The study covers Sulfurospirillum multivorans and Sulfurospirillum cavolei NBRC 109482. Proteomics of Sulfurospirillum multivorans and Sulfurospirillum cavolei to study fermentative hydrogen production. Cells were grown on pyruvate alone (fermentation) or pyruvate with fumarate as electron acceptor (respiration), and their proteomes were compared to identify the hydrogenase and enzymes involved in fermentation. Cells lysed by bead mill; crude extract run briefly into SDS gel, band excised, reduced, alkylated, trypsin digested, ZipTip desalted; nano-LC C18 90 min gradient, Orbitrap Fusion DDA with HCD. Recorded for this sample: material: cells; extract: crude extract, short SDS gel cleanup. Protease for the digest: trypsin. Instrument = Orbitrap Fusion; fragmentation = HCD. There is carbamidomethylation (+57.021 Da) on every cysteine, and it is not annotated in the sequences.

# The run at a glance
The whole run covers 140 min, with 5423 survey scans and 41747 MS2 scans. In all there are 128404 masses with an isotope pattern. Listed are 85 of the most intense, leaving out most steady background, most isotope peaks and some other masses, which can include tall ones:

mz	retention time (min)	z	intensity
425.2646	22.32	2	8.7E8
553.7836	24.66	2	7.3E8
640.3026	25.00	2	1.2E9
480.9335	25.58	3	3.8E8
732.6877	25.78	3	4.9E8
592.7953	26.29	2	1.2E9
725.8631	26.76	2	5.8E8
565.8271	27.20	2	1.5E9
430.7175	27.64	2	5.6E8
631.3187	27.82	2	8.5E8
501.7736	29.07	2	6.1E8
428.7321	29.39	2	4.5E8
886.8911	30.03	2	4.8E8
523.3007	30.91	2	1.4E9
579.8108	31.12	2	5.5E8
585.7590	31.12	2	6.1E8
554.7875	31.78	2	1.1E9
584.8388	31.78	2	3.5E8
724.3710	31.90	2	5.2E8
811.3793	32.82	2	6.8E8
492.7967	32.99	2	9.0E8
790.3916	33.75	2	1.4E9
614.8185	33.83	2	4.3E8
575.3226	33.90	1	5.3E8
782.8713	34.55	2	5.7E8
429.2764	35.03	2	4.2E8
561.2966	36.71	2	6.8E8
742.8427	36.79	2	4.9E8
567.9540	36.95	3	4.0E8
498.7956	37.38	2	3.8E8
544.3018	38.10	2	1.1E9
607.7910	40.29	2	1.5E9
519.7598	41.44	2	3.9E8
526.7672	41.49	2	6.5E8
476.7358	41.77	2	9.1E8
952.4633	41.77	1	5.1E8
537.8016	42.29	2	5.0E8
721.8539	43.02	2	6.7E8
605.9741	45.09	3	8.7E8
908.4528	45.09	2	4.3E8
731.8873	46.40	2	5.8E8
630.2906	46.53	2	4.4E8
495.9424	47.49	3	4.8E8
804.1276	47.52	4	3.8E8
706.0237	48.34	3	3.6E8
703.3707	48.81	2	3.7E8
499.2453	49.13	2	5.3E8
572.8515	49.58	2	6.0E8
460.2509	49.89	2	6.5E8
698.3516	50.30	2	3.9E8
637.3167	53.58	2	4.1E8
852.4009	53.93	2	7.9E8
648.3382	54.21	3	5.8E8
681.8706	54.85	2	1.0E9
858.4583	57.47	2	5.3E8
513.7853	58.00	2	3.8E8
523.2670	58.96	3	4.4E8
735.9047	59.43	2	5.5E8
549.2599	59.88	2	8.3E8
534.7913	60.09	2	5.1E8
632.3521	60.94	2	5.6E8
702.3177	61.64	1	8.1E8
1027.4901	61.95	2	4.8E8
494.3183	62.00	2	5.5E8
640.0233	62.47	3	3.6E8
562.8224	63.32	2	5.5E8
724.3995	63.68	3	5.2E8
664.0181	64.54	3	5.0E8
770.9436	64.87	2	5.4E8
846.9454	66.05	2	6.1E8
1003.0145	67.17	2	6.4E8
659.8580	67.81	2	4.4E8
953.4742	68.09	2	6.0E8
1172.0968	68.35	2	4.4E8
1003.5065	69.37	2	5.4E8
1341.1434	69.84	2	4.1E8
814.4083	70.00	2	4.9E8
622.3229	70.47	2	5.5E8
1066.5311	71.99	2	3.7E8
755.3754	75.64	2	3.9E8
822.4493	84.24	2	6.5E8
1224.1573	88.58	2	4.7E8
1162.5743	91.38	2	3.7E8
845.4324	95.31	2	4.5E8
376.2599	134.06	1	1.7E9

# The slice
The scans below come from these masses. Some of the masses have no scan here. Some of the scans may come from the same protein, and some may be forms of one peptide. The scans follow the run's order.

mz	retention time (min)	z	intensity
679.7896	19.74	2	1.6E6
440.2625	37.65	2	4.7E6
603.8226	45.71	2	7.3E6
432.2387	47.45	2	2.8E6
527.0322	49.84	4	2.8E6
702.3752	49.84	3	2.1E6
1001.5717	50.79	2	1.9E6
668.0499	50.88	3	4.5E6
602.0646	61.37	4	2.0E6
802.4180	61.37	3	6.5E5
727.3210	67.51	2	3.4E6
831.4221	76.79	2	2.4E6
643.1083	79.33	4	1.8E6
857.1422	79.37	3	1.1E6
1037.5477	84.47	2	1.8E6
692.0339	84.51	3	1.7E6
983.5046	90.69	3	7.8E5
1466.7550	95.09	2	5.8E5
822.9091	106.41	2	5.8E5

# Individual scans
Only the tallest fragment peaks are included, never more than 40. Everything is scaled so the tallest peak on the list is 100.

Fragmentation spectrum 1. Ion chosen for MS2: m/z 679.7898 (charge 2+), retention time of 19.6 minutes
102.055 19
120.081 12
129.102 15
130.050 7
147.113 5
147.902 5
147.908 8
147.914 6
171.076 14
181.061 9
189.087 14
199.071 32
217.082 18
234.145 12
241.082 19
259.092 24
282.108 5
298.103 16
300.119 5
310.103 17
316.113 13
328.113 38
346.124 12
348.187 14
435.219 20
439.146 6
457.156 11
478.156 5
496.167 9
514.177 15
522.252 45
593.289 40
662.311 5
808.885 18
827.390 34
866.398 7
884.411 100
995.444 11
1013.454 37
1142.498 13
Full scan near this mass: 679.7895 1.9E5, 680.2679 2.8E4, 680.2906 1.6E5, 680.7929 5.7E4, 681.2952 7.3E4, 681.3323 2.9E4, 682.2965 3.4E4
Assignment: ESEEGFSASSNSK
Estimated probability: 99%
Source protein: Cell division protein FtsK (ftsK, A0AA86DY68)
Assignments: 102.055: a1, 120.081: imm F, 129.102: y1-18, 147.113: y1, 189.087: a2, 199.071: b2-18, 217.082: b2, 234.145: y2, 241.082: int EE-18, 259.092: int EE, 298.103: int EEG-18, 316.113: int EEG, 328.113: b3-18, 346.124: b3, 348.187: y3, 435.219: y4, 457.156: b4-18, 514.177: b5-18, 522.252: y5, 593.289: y6, 662.311: y7-18, 827.390: y8, 866.398: y9-18, 884.411: y9, 995.444: y10-18, 1013.454: y10, 1142.498: y11

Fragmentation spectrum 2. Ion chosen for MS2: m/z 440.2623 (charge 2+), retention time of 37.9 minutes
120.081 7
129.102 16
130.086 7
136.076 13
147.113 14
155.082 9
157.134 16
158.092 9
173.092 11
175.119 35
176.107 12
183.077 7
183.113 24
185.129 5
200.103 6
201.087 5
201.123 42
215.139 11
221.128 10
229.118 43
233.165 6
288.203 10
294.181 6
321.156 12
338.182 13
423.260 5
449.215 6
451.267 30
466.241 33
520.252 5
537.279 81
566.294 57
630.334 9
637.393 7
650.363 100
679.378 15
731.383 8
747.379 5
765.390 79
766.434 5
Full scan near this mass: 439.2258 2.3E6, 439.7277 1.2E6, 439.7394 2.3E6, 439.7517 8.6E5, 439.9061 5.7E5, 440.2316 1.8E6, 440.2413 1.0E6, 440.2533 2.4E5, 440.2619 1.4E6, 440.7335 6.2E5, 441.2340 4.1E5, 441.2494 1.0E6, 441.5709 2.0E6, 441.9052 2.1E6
Assignment: IETIYLK
Estimated probability: 75%
Alternative assignments: IETIYIK 15%
Source protein: Cell division protein FtsK (ftsK, A0AA86DY68)
Assignments for the leading candidate: 129.102: y1-18, 130.086: y1-17, 136.076: imm Y, 147.113: y1, 215.139: a2, 423.260: y3, 637.393: y5, 766.434: y6
Another precursor seems to contribute: LDLAQYR, 2+, precursor 439.74. Ions: 175.119: y1, 229.118: b2, 338.182: y2, 466.241: y3, 537.279: y4, 650.363: y5, 765.390: y6

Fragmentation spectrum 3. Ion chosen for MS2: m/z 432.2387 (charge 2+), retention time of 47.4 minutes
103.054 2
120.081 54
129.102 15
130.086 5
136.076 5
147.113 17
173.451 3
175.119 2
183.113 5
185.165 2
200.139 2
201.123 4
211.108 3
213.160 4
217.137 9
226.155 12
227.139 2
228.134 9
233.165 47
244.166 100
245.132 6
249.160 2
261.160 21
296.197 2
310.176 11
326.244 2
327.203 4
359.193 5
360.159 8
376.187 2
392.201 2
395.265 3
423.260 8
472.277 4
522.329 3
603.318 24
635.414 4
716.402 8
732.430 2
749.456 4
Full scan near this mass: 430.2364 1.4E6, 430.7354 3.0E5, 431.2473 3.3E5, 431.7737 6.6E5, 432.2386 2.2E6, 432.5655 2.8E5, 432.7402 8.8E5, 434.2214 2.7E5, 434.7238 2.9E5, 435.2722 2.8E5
Assignment: FLMIDPK
Estimated probability: 99%
Source protein: Cell division protein FtsK (ftsK, A0AA86DY68)
Assignments: 120.081: imm F, 129.102: y1-18, 130.086: y1-17, 147.113: y1, 217.137: int LM-28, 226.155: y2-18, 227.139: y2-17, 233.165: a2, 244.166: y2, 245.132: int LM, 261.160: b2, 359.193: y3, 360.159: int MID, 392.201: b3, 472.277: y4, 603.318: y5, 716.402: y6

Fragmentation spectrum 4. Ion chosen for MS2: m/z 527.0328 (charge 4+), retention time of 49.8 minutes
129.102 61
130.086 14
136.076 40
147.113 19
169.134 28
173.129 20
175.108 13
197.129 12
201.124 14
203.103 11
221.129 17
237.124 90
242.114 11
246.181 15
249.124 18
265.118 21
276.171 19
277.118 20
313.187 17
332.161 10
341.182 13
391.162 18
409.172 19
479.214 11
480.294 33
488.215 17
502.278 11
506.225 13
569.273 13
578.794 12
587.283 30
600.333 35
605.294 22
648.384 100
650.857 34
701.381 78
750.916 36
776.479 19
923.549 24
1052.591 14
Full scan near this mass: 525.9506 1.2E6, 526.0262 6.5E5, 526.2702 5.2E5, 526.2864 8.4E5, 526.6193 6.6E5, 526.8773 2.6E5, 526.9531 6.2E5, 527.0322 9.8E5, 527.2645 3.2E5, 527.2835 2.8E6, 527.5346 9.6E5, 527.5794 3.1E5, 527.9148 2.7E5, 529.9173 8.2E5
Assignment: TYSGPVVTTFEFKPAPHVK
Estimated probability: 99%
Source protein: Cell division protein FtsK (ftsK, A0AA86DY68)
Assignments: 129.102: y1-18, 130.086: y1-17, 136.076: imm Y, 147.113: y1, 169.134: int PV-28, 173.129: int VT-28, 175.108: int TT-28, 197.129: int PV, 201.124: int VT, 203.103: int TT, 221.129: int TF-28, 237.124: a2, 242.114: int SGP, 246.181: y2, 249.124: int TF, 265.118: b2, 276.171: y5^2, 277.118: int FE, 341.182: int SGPV, 391.162: b4-18, 409.172: b4, 479.214: int TTFE, 480.294: y4, 488.215: b5-18, 502.278: int PAPHV, 506.225: b5, 587.283: b6-18, 600.333: y10^2, 605.294: b6, 648.384: y6, 650.857: y11^2, 701.381: y12^2, 750.916: y13^2, 776.479: y7, 923.549: y8, 1052.591: y9

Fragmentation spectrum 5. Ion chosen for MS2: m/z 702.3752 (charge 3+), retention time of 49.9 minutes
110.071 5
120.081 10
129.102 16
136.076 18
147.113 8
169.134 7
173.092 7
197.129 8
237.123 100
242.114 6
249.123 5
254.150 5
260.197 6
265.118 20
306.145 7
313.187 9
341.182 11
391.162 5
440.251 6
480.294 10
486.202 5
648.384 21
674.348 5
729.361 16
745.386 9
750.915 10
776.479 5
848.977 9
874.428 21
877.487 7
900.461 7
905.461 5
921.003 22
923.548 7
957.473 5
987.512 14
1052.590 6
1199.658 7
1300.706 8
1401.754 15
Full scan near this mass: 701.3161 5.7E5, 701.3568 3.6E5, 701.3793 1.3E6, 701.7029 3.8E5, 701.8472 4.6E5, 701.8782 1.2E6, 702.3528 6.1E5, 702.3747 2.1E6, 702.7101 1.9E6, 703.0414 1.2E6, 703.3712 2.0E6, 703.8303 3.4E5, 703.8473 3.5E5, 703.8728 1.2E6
The same neutral mass as scan 4, in a different charge state and at about the same time. Recurring here: scan 4's b2, y1, y4, y6, y7, y8, y9 and y13^2.
Assignment: TYSGPVVTTFEFKPAPHVK
Estimated probability: 99%
Source protein: Cell division protein FtsK (ftsK, A0AA86DY68)
Assignments: 110.071: imm H, 120.081: imm F, 129.102: y1-18, 136.076: imm Y, 147.113: y1, 169.134: int PV-28, 197.129: int PV, 237.123: a2, 242.114: int SGP, 249.123: int TF, 254.150: int GPV, 265.118: b2, 341.182: int SGPV, 391.162: b4-18, 480.294: y4, 648.384: y6, 750.915: y13^2, 776.479: y7, 848.977: y15^2, 877.487: y16^2, 921.003: y17^2, 923.548: y8, 1052.590: y9, 1199.658: y10, 1300.706: y11, 1401.754: y12

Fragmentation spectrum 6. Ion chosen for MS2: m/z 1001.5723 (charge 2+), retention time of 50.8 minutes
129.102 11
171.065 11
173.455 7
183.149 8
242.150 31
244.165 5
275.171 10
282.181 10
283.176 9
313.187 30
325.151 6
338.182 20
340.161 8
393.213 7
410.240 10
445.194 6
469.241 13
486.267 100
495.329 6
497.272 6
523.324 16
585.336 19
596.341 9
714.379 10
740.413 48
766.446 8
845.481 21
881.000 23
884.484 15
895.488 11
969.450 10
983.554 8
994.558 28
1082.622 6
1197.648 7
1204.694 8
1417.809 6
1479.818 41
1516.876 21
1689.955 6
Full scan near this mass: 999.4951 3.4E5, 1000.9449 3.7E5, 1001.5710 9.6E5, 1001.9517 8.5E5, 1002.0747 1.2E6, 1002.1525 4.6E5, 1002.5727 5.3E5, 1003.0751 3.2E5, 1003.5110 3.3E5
Assignment: IQAPIPGKDVVGIEVPNQK
Estimated probability: 99%
Source protein: Cell division protein FtsK (ftsK, A0AA86DY68)
Assignments: 129.102: y1-18, 242.150: b2, 275.171: y2, 282.181: int API, 283.176: int PGK, 313.187: b3, 340.161: int PNQ, 393.213: b4-17, 410.240: b4, 469.241: y4-17, 486.267: y4, 495.329: a5, 497.272: int PGKDV, 523.324: b5, 585.336: y5, 596.341: int PGKDVV, 714.379: y6, 740.413: y14^2, 845.481: y16^2, 881.000: y17^2, 884.484: y8, 983.554: y9, 1082.622: y10, 1197.648: y11, 1417.809: b14, 1479.818: y14, 1516.876: b15, 1689.955: y16

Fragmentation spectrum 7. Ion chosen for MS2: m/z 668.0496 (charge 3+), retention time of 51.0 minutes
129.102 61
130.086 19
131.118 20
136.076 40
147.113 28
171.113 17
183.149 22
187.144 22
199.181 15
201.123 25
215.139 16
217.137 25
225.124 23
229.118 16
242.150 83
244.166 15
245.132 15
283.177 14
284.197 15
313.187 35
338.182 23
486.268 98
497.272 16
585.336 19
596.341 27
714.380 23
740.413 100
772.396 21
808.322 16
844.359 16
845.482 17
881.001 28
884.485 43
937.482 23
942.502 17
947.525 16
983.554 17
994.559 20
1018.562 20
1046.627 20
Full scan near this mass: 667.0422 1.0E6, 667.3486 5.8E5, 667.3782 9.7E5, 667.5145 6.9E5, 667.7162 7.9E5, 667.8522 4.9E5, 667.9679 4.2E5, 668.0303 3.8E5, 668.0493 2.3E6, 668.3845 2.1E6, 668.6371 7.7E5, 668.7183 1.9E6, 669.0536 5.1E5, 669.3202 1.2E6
The same neutral mass as scan 6, in a different charge state and at about the same time. The peaks in common include that scan's y4, y5, y6, y8, y9, y14^2, y16^2 and y17^2.
Assignment: IQAPIPGKDVVGIEVPNQK
Estimated probability: 99%
Source protein: Cell division protein FtsK (ftsK, A0AA86DY68)
Assignments: 129.102: y1-18, 130.086: y1-17, 147.113: y1, 171.113: int GI, 201.123: int EV-28, 225.124: b2-17, 229.118: int EV, 242.150: b2, 283.177: int PGK, 313.187: b3, 486.268: y4, 497.272: int PGKDV, 585.336: y5, 596.341: int PGKDVV, 714.380: y6, 740.413: y14^2, 845.482: y16^2, 881.001: y17^2, 884.485: y8, 983.554: y9

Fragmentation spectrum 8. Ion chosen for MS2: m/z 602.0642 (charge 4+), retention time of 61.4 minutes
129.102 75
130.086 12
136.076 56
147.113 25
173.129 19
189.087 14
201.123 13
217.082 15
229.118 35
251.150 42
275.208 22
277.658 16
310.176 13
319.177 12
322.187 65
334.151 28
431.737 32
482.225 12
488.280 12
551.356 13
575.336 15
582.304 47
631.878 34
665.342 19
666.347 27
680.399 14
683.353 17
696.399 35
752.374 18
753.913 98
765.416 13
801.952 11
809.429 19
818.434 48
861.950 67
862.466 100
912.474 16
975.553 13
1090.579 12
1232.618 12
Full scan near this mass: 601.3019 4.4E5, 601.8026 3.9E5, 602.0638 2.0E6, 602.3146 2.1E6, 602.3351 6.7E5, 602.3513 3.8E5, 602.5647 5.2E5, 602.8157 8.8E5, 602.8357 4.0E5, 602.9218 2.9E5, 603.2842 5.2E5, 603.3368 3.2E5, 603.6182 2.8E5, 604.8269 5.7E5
Assignment: LHAPYTSEDEIDRVVEYLKK
Estimated probability: 99%
Source protein: Cell division protein FtsK (ftsK, A0AA86DY68)
Assignments: 129.102: y1-18, 130.086: y1-17, 136.076: imm Y, 147.113: y1, 189.087: int TS, 201.123: int ID-28, 217.082: int SE, 229.118: int ID, 251.150: b2, 275.208: y2, 322.187: b3, 551.356: y4, 575.336: y9^2, 582.304: b5, 631.878: y10^2, 665.342: b6-18, 680.399: y5, 683.353: b6, 696.399: y11^2, 752.374: b7-18, 753.913: y12^2, 809.429: y13-18^2, 818.434: y13^2, 861.950: y14^2, 912.474: y15^2

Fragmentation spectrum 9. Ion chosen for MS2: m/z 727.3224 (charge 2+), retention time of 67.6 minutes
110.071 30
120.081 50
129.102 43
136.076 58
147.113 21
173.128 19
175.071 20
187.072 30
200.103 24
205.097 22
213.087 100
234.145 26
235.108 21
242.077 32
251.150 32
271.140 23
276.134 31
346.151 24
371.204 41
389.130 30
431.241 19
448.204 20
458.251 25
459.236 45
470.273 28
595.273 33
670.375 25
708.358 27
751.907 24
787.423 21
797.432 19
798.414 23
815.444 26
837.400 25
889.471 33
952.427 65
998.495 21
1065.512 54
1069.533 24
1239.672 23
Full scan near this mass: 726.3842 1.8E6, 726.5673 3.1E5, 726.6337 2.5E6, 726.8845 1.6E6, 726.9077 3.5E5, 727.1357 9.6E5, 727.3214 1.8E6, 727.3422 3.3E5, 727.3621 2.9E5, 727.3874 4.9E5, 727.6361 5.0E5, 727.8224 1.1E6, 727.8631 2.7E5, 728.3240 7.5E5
Assignment: DSGELDELFDDAK
Estimated probability: 99%
Source protein: Cell division protein FtsK (ftsK, A0AA86DY68)
Assignments: 120.081: imm F, 129.102: y1-18, 147.113: y1, 175.071: a2, 242.077: b3-18, 389.130: b4, 448.204: y4, 595.273: y5, 708.358: y6, 837.400: y7, 952.427: y8, 1065.512: y9

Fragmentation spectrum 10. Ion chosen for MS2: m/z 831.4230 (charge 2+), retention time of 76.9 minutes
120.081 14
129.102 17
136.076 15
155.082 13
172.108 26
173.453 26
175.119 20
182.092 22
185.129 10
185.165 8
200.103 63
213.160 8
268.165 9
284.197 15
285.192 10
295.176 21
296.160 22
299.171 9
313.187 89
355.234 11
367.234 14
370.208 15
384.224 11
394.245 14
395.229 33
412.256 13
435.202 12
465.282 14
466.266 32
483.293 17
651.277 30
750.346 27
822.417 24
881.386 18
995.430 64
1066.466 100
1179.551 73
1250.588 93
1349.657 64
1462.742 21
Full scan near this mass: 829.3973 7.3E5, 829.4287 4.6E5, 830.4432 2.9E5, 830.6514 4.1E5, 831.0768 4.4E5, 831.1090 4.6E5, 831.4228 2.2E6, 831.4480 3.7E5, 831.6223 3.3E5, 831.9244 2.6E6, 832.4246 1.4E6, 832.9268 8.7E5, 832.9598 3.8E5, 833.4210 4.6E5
Assignment: QAIVALANMVSEMER
Estimated probability: 99%
Source protein: Cell division protein FtsK (ftsK, A0AA86DY68)
Assignments: 172.108: a2, 175.119: y1, 182.092: b2-18, 185.129: int AI, 185.165: int IV-28, 200.103: b2, 213.160: int IV, 284.197: int AIV, 285.192: a3, 295.176: b3-18, 296.160: b3-17, 299.171: int LAN, 313.187: b3, 355.234: int AIVA, 370.208: int ALAN, 394.245: b4-18, 395.229: b4-17, 412.256: b4, 435.202: y3, 465.282: b5-18, 466.266: b5-17, 483.293: b5, 651.277: y5, 750.346: y6, 822.417: parent-18^2, 881.386: y7, 995.430: y8, 1066.466: y9, 1179.551: y10, 1250.588: y11, 1349.657: y12, 1462.742: y13

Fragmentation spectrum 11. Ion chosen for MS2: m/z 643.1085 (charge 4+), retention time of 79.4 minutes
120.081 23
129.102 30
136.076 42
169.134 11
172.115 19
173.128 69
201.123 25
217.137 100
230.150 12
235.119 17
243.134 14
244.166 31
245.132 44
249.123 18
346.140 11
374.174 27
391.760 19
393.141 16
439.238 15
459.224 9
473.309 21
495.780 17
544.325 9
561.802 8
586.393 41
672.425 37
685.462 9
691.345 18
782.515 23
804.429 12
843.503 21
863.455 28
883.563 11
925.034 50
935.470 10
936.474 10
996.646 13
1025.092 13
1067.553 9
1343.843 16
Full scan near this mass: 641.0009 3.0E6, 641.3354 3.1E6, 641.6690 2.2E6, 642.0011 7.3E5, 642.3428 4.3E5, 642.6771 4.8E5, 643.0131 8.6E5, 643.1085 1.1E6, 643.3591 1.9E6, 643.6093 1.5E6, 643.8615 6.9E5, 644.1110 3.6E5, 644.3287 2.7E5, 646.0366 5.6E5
Assignment: MLEFSIYNDIPHLLTPVITKPK
Estimated probability: 99%
Source protein: Cell division protein FtsK (ftsK, A0AA86DY68)
Assignments: 120.081: imm F, 129.102: y1-18, 136.076: imm Y, 173.128: int SI-28, 201.123: int SI, 217.137: a2, 230.150: int TK, 235.119: int PH, 243.134: int LE, 244.166: y2, 245.132: b2, 374.174: b3, 391.760: y7^2, 393.141: int YND, 473.309: y4, 586.393: y5, 672.425: y12^2, 685.462: y6, 782.515: y7, 843.503: y15^2, 883.563: y8, 925.034: y16^2, 996.646: y9, 1025.092: y18^2, 1343.843: y12

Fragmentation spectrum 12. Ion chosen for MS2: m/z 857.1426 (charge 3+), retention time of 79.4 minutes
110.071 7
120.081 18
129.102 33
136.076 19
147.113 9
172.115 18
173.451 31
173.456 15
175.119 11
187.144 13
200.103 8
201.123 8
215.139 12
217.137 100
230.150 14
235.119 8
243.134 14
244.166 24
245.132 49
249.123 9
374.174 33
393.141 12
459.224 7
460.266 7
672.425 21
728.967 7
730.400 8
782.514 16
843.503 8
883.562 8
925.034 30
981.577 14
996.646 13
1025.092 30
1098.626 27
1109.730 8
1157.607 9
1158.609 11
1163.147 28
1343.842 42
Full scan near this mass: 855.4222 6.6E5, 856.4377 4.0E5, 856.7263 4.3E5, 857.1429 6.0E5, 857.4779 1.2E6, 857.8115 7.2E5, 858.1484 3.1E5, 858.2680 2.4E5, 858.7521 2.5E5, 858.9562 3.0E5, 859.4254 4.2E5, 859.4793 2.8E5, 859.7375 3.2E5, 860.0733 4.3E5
The same neutral mass as scan 11, in a different charge state and at about the same time. Recurring here: scan 11's y7, y8, y9, y12, y12^2, y15^2, y16^2 and y18^2.
Assignment: MLEFSIYNDIPHLLTPVITKPK
Estimated probability: 99%
Source protein: Cell division protein FtsK (ftsK, A0AA86DY68)
Assignments: 110.071: imm H, 120.081: imm F, 129.102: y1-18, 136.076: imm Y, 147.113: y1, 187.144: int LT-28, 201.123: int SI, 215.139: int LT, 217.137: a2, 230.150: int TK, 235.119: int PH, 243.134: int LE, 244.166: y2, 245.132: b2, 374.174: b3, 393.141: int YND, 672.425: y12^2, 728.967: y13^2, 782.514: y7, 843.503: y15^2, 883.562: y8, 925.034: y16^2, 981.577: y17^2, 996.646: y9, 1025.092: y18^2, 1098.626: y19^2, 1109.730: y10, 1163.147: y20^2, 1343.842: y12

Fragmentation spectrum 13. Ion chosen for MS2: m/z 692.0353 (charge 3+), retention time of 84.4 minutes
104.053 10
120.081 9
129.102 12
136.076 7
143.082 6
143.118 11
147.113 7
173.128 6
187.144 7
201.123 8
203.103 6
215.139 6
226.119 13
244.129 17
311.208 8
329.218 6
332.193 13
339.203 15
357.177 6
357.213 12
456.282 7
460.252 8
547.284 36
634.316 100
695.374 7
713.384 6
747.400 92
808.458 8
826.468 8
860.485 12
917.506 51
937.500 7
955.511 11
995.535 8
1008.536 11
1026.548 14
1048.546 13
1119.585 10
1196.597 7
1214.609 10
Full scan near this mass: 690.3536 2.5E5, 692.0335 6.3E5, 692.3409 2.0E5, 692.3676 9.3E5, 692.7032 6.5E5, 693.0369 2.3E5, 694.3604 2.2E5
Assignment: AATIVEQLEAMGILSSQNAK
Estimated probability: 99%
Source protein: Cell division protein FtsK (ftsK, A0AA86DY68)
Assignments: 104.053: imm M, 129.102: y1-18, 143.082: b2, 147.113: y1, 187.144: int TI-28, 201.123: y2-17, 215.139: int TI, 226.119: b3-18, 244.129: b3, 329.218: a4, 332.193: y3, 339.203: b4-18, 357.177: int VEQ, 357.213: b4, 456.282: b5, 460.252: y4, 547.284: y5, 634.316: y6, 695.374: b7-18, 713.384: b7, 747.400: y7, 808.458: b8-18, 826.468: b8, 860.485: y8, 917.506: y9, 937.500: b9-18, 955.511: b9, 1008.536: b10-18, 1026.548: b10, 1048.546: y10, 1119.585: y11, 1196.597: b12-18, 1214.609: b12

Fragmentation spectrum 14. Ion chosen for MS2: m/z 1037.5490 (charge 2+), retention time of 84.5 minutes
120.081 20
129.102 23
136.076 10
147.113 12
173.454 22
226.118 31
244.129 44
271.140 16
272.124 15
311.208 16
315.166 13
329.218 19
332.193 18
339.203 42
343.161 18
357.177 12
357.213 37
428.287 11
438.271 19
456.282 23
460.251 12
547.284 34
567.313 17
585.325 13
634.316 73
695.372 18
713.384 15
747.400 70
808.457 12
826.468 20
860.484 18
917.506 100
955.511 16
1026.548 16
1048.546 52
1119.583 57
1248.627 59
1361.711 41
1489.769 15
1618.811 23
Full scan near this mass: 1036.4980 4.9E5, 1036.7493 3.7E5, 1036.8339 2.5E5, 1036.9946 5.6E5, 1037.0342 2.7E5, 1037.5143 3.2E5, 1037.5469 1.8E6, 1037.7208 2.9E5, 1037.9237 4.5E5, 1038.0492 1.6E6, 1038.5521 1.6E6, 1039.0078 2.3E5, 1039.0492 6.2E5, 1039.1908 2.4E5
Same neutral mass as scan 13, in a different charge state and at about the same time. Shared peaks include scan 13's y4, y5, y6, y7, y8, y9, y10 and y11.
Assignment: AATIVEQLEAMGILSSQNAK
Estimated probability: 99%
Source protein: Cell division protein FtsK (ftsK, A0AA86DY68)
Assignments: 129.102: y1-18, 147.113: y1, 226.118: b3-18, 244.129: b3, 315.166: y3-17, 329.218: a4, 332.193: y3, 339.203: b4-18, 357.177: int VEQ, 357.213: b4, 428.287: a5, 438.271: b5-18, 456.282: b5, 460.251: y4, 547.284: y5, 567.313: b6-18, 585.325: b6, 634.316: y6, 695.372: b7-18, 713.384: b7, 747.400: y7, 808.457: b8-18, 826.468: b8, 860.484: y8, 917.506: y9, 955.511: b9, 1026.548: b10, 1048.546: y10, 1119.583: y11, 1248.627: y12, 1361.711: y13, 1489.769: y14, 1618.811: y15

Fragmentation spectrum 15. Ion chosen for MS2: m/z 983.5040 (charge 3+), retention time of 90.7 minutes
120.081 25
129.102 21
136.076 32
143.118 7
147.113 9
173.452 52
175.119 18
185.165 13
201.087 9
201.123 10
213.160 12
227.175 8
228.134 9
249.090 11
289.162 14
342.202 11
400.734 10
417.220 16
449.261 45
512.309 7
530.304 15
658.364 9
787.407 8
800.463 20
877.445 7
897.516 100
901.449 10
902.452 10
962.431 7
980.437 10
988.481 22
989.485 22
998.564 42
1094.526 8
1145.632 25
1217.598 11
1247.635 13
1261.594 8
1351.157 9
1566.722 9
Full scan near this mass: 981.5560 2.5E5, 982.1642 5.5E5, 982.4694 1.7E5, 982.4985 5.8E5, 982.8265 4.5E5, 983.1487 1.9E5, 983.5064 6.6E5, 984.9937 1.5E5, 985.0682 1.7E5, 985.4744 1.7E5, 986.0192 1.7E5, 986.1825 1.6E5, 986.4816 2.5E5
Assignment: VILDAM[Oxidation]GADSLLGNGDMLFTPPGTSGLIR selected as M+1
Estimated probability: 70%
Alternative assignments: VILDAMGADSLLGNGDM[Oxidation]LFTPPGTSGLIR selected as M+1 15%
Source protein: Cell division protein FtsK (ftsK, A0AA86DY68)
Assignments for the leading candidate: 120.081: imm F, 175.119: y1, 185.165: a2, 201.123: int SL, 213.160: b2, 227.175: int IL, 342.202: int ILD, 400.734: y8^2, 449.261: y9^2, 512.309: b5, 787.407: b8, 800.463: y8, 897.516: y9, 998.564: y10, 1145.632: y11

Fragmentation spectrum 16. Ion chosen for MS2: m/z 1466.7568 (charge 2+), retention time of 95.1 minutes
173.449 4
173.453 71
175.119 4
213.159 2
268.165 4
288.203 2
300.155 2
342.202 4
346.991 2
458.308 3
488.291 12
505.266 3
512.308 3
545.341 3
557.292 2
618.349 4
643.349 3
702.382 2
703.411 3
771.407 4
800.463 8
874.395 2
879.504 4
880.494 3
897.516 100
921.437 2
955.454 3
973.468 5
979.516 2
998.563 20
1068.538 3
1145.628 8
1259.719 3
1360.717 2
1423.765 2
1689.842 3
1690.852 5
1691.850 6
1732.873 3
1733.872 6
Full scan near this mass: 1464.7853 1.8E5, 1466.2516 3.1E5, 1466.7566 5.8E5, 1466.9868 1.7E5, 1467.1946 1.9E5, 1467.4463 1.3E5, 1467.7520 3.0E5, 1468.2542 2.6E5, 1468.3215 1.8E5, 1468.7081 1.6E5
Assignment: VILDAMGADSLLGNGDMLFTPPGTSGLIR selected as M+1
Estimated probability: 95%
Source protein: Cell division protein FtsK (ftsK, A0AA86DY68)
Assignments: 175.119: y1, 213.159: b2, 288.203: y2, 300.155: int LDA, 342.202: int ILD, 458.308: y4, 512.308: b5, 545.341: y5, 643.349: b6, 703.411: y7, 771.407: b8, 800.463: y8, 879.504: y9-18, 880.494: y9-17, 897.516: y9, 955.454: b10-18, 973.468: b10, 998.563: y10, 1068.538: b11-18, 1145.628: y11, 1732.873: y17, 1733.872: y17 M+1

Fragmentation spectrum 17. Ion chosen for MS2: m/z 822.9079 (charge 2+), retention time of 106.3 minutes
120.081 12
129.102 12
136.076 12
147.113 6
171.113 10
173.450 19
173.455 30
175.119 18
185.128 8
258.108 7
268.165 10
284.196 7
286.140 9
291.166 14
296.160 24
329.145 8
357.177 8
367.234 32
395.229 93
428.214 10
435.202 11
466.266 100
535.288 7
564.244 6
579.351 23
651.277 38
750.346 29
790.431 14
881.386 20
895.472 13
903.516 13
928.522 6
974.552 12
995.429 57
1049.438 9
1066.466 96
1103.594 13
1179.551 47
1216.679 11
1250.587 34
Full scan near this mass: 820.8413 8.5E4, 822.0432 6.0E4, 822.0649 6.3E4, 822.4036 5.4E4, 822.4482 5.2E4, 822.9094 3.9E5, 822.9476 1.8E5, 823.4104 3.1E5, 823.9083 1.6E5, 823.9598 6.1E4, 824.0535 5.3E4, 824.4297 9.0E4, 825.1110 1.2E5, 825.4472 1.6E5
Against scan 10, the neutral mass is about 17.03 Da lighter. Shared peaks include that scan's y3, y5, y6, y7, y8, y9, y10 and y11. Shifted by that mass: that scan's b3 to 296.160, b4 to 395.229, b5 to 466.266.
Assignment: [Gln->pyro-Glu]-QAIVALANMVSEMER
Estimated probability: 99%
Source protein: Cell division protein FtsK (ftsK, A0AA86DY68)
Assignments: 171.113: int VA, 175.119: y1, 185.128: int AI, 268.165: a3, 284.196: int AIV, 296.160: b3, 367.234: a4, 395.229: b4, 435.202: y3, 466.266: b5, 564.244: y4, 579.351: b6, 651.277: y5, 750.346: y6, 881.386: y7, 895.472: b9, 995.429: y8, 1049.438: y9-17, 1066.466: y9, 1179.551: y10, 1250.587: y11

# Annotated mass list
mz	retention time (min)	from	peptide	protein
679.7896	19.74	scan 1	ESEEGFSASSNSK	ftsK
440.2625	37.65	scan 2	IETIYLK (I or L uncertain)	ftsK
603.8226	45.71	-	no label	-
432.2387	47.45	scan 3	FLMIDPK	ftsK
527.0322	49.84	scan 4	TYSGPVVTTFEFKPAPHVK	ftsK
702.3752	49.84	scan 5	TYSGPVVTTFEFKPAPHVK	ftsK
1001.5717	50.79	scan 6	IQAPIPGKDVVGIEVPNQK	ftsK
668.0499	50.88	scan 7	IQAPIPGKDVVGIEVPNQK	ftsK
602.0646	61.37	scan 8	LHAPYTSEDEIDRVVEYLKK	ftsK
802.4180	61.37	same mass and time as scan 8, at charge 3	LHAPYTSEDEIDRVVEYLKK	ftsK
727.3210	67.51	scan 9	DSGELDELFDDAK	ftsK
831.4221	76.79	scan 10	QAIVALANMVSEMER	ftsK
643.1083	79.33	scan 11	MLEFSIYNDIPHLLTPVITKPK	ftsK
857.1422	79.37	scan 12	MLEFSIYNDIPHLLTPVITKPK	ftsK
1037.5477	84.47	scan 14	AATIVEQLEAMGILSSQNAK	ftsK
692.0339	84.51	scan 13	AATIVEQLEAMGILSSQNAK	ftsK
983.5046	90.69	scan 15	VILDAM[Oxidation]GADSLLGNGDMLFTPPGTSGLIR selected as M+1 (site uncertain)	ftsK
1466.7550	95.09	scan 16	VILDAMGADSLLGNGDMLFTPPGTSGLIR selected as M+1	ftsK
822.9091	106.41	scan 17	[Gln->pyro-Glu]-QAIVALANMVSEMER	ftsK

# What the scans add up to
- Scans 1, 2, 3, 4, 5, 6, 7, 8, 9, 10, 11, 12, 13, 14, 15, 16 and 17: 11 peptides of Cell division protein FtsK (ftsK, A0AA86DY68). These scans cover residues 273-291, 313-338, 408-451, 554-602, 615-640 and 665-684 of its 692 residues.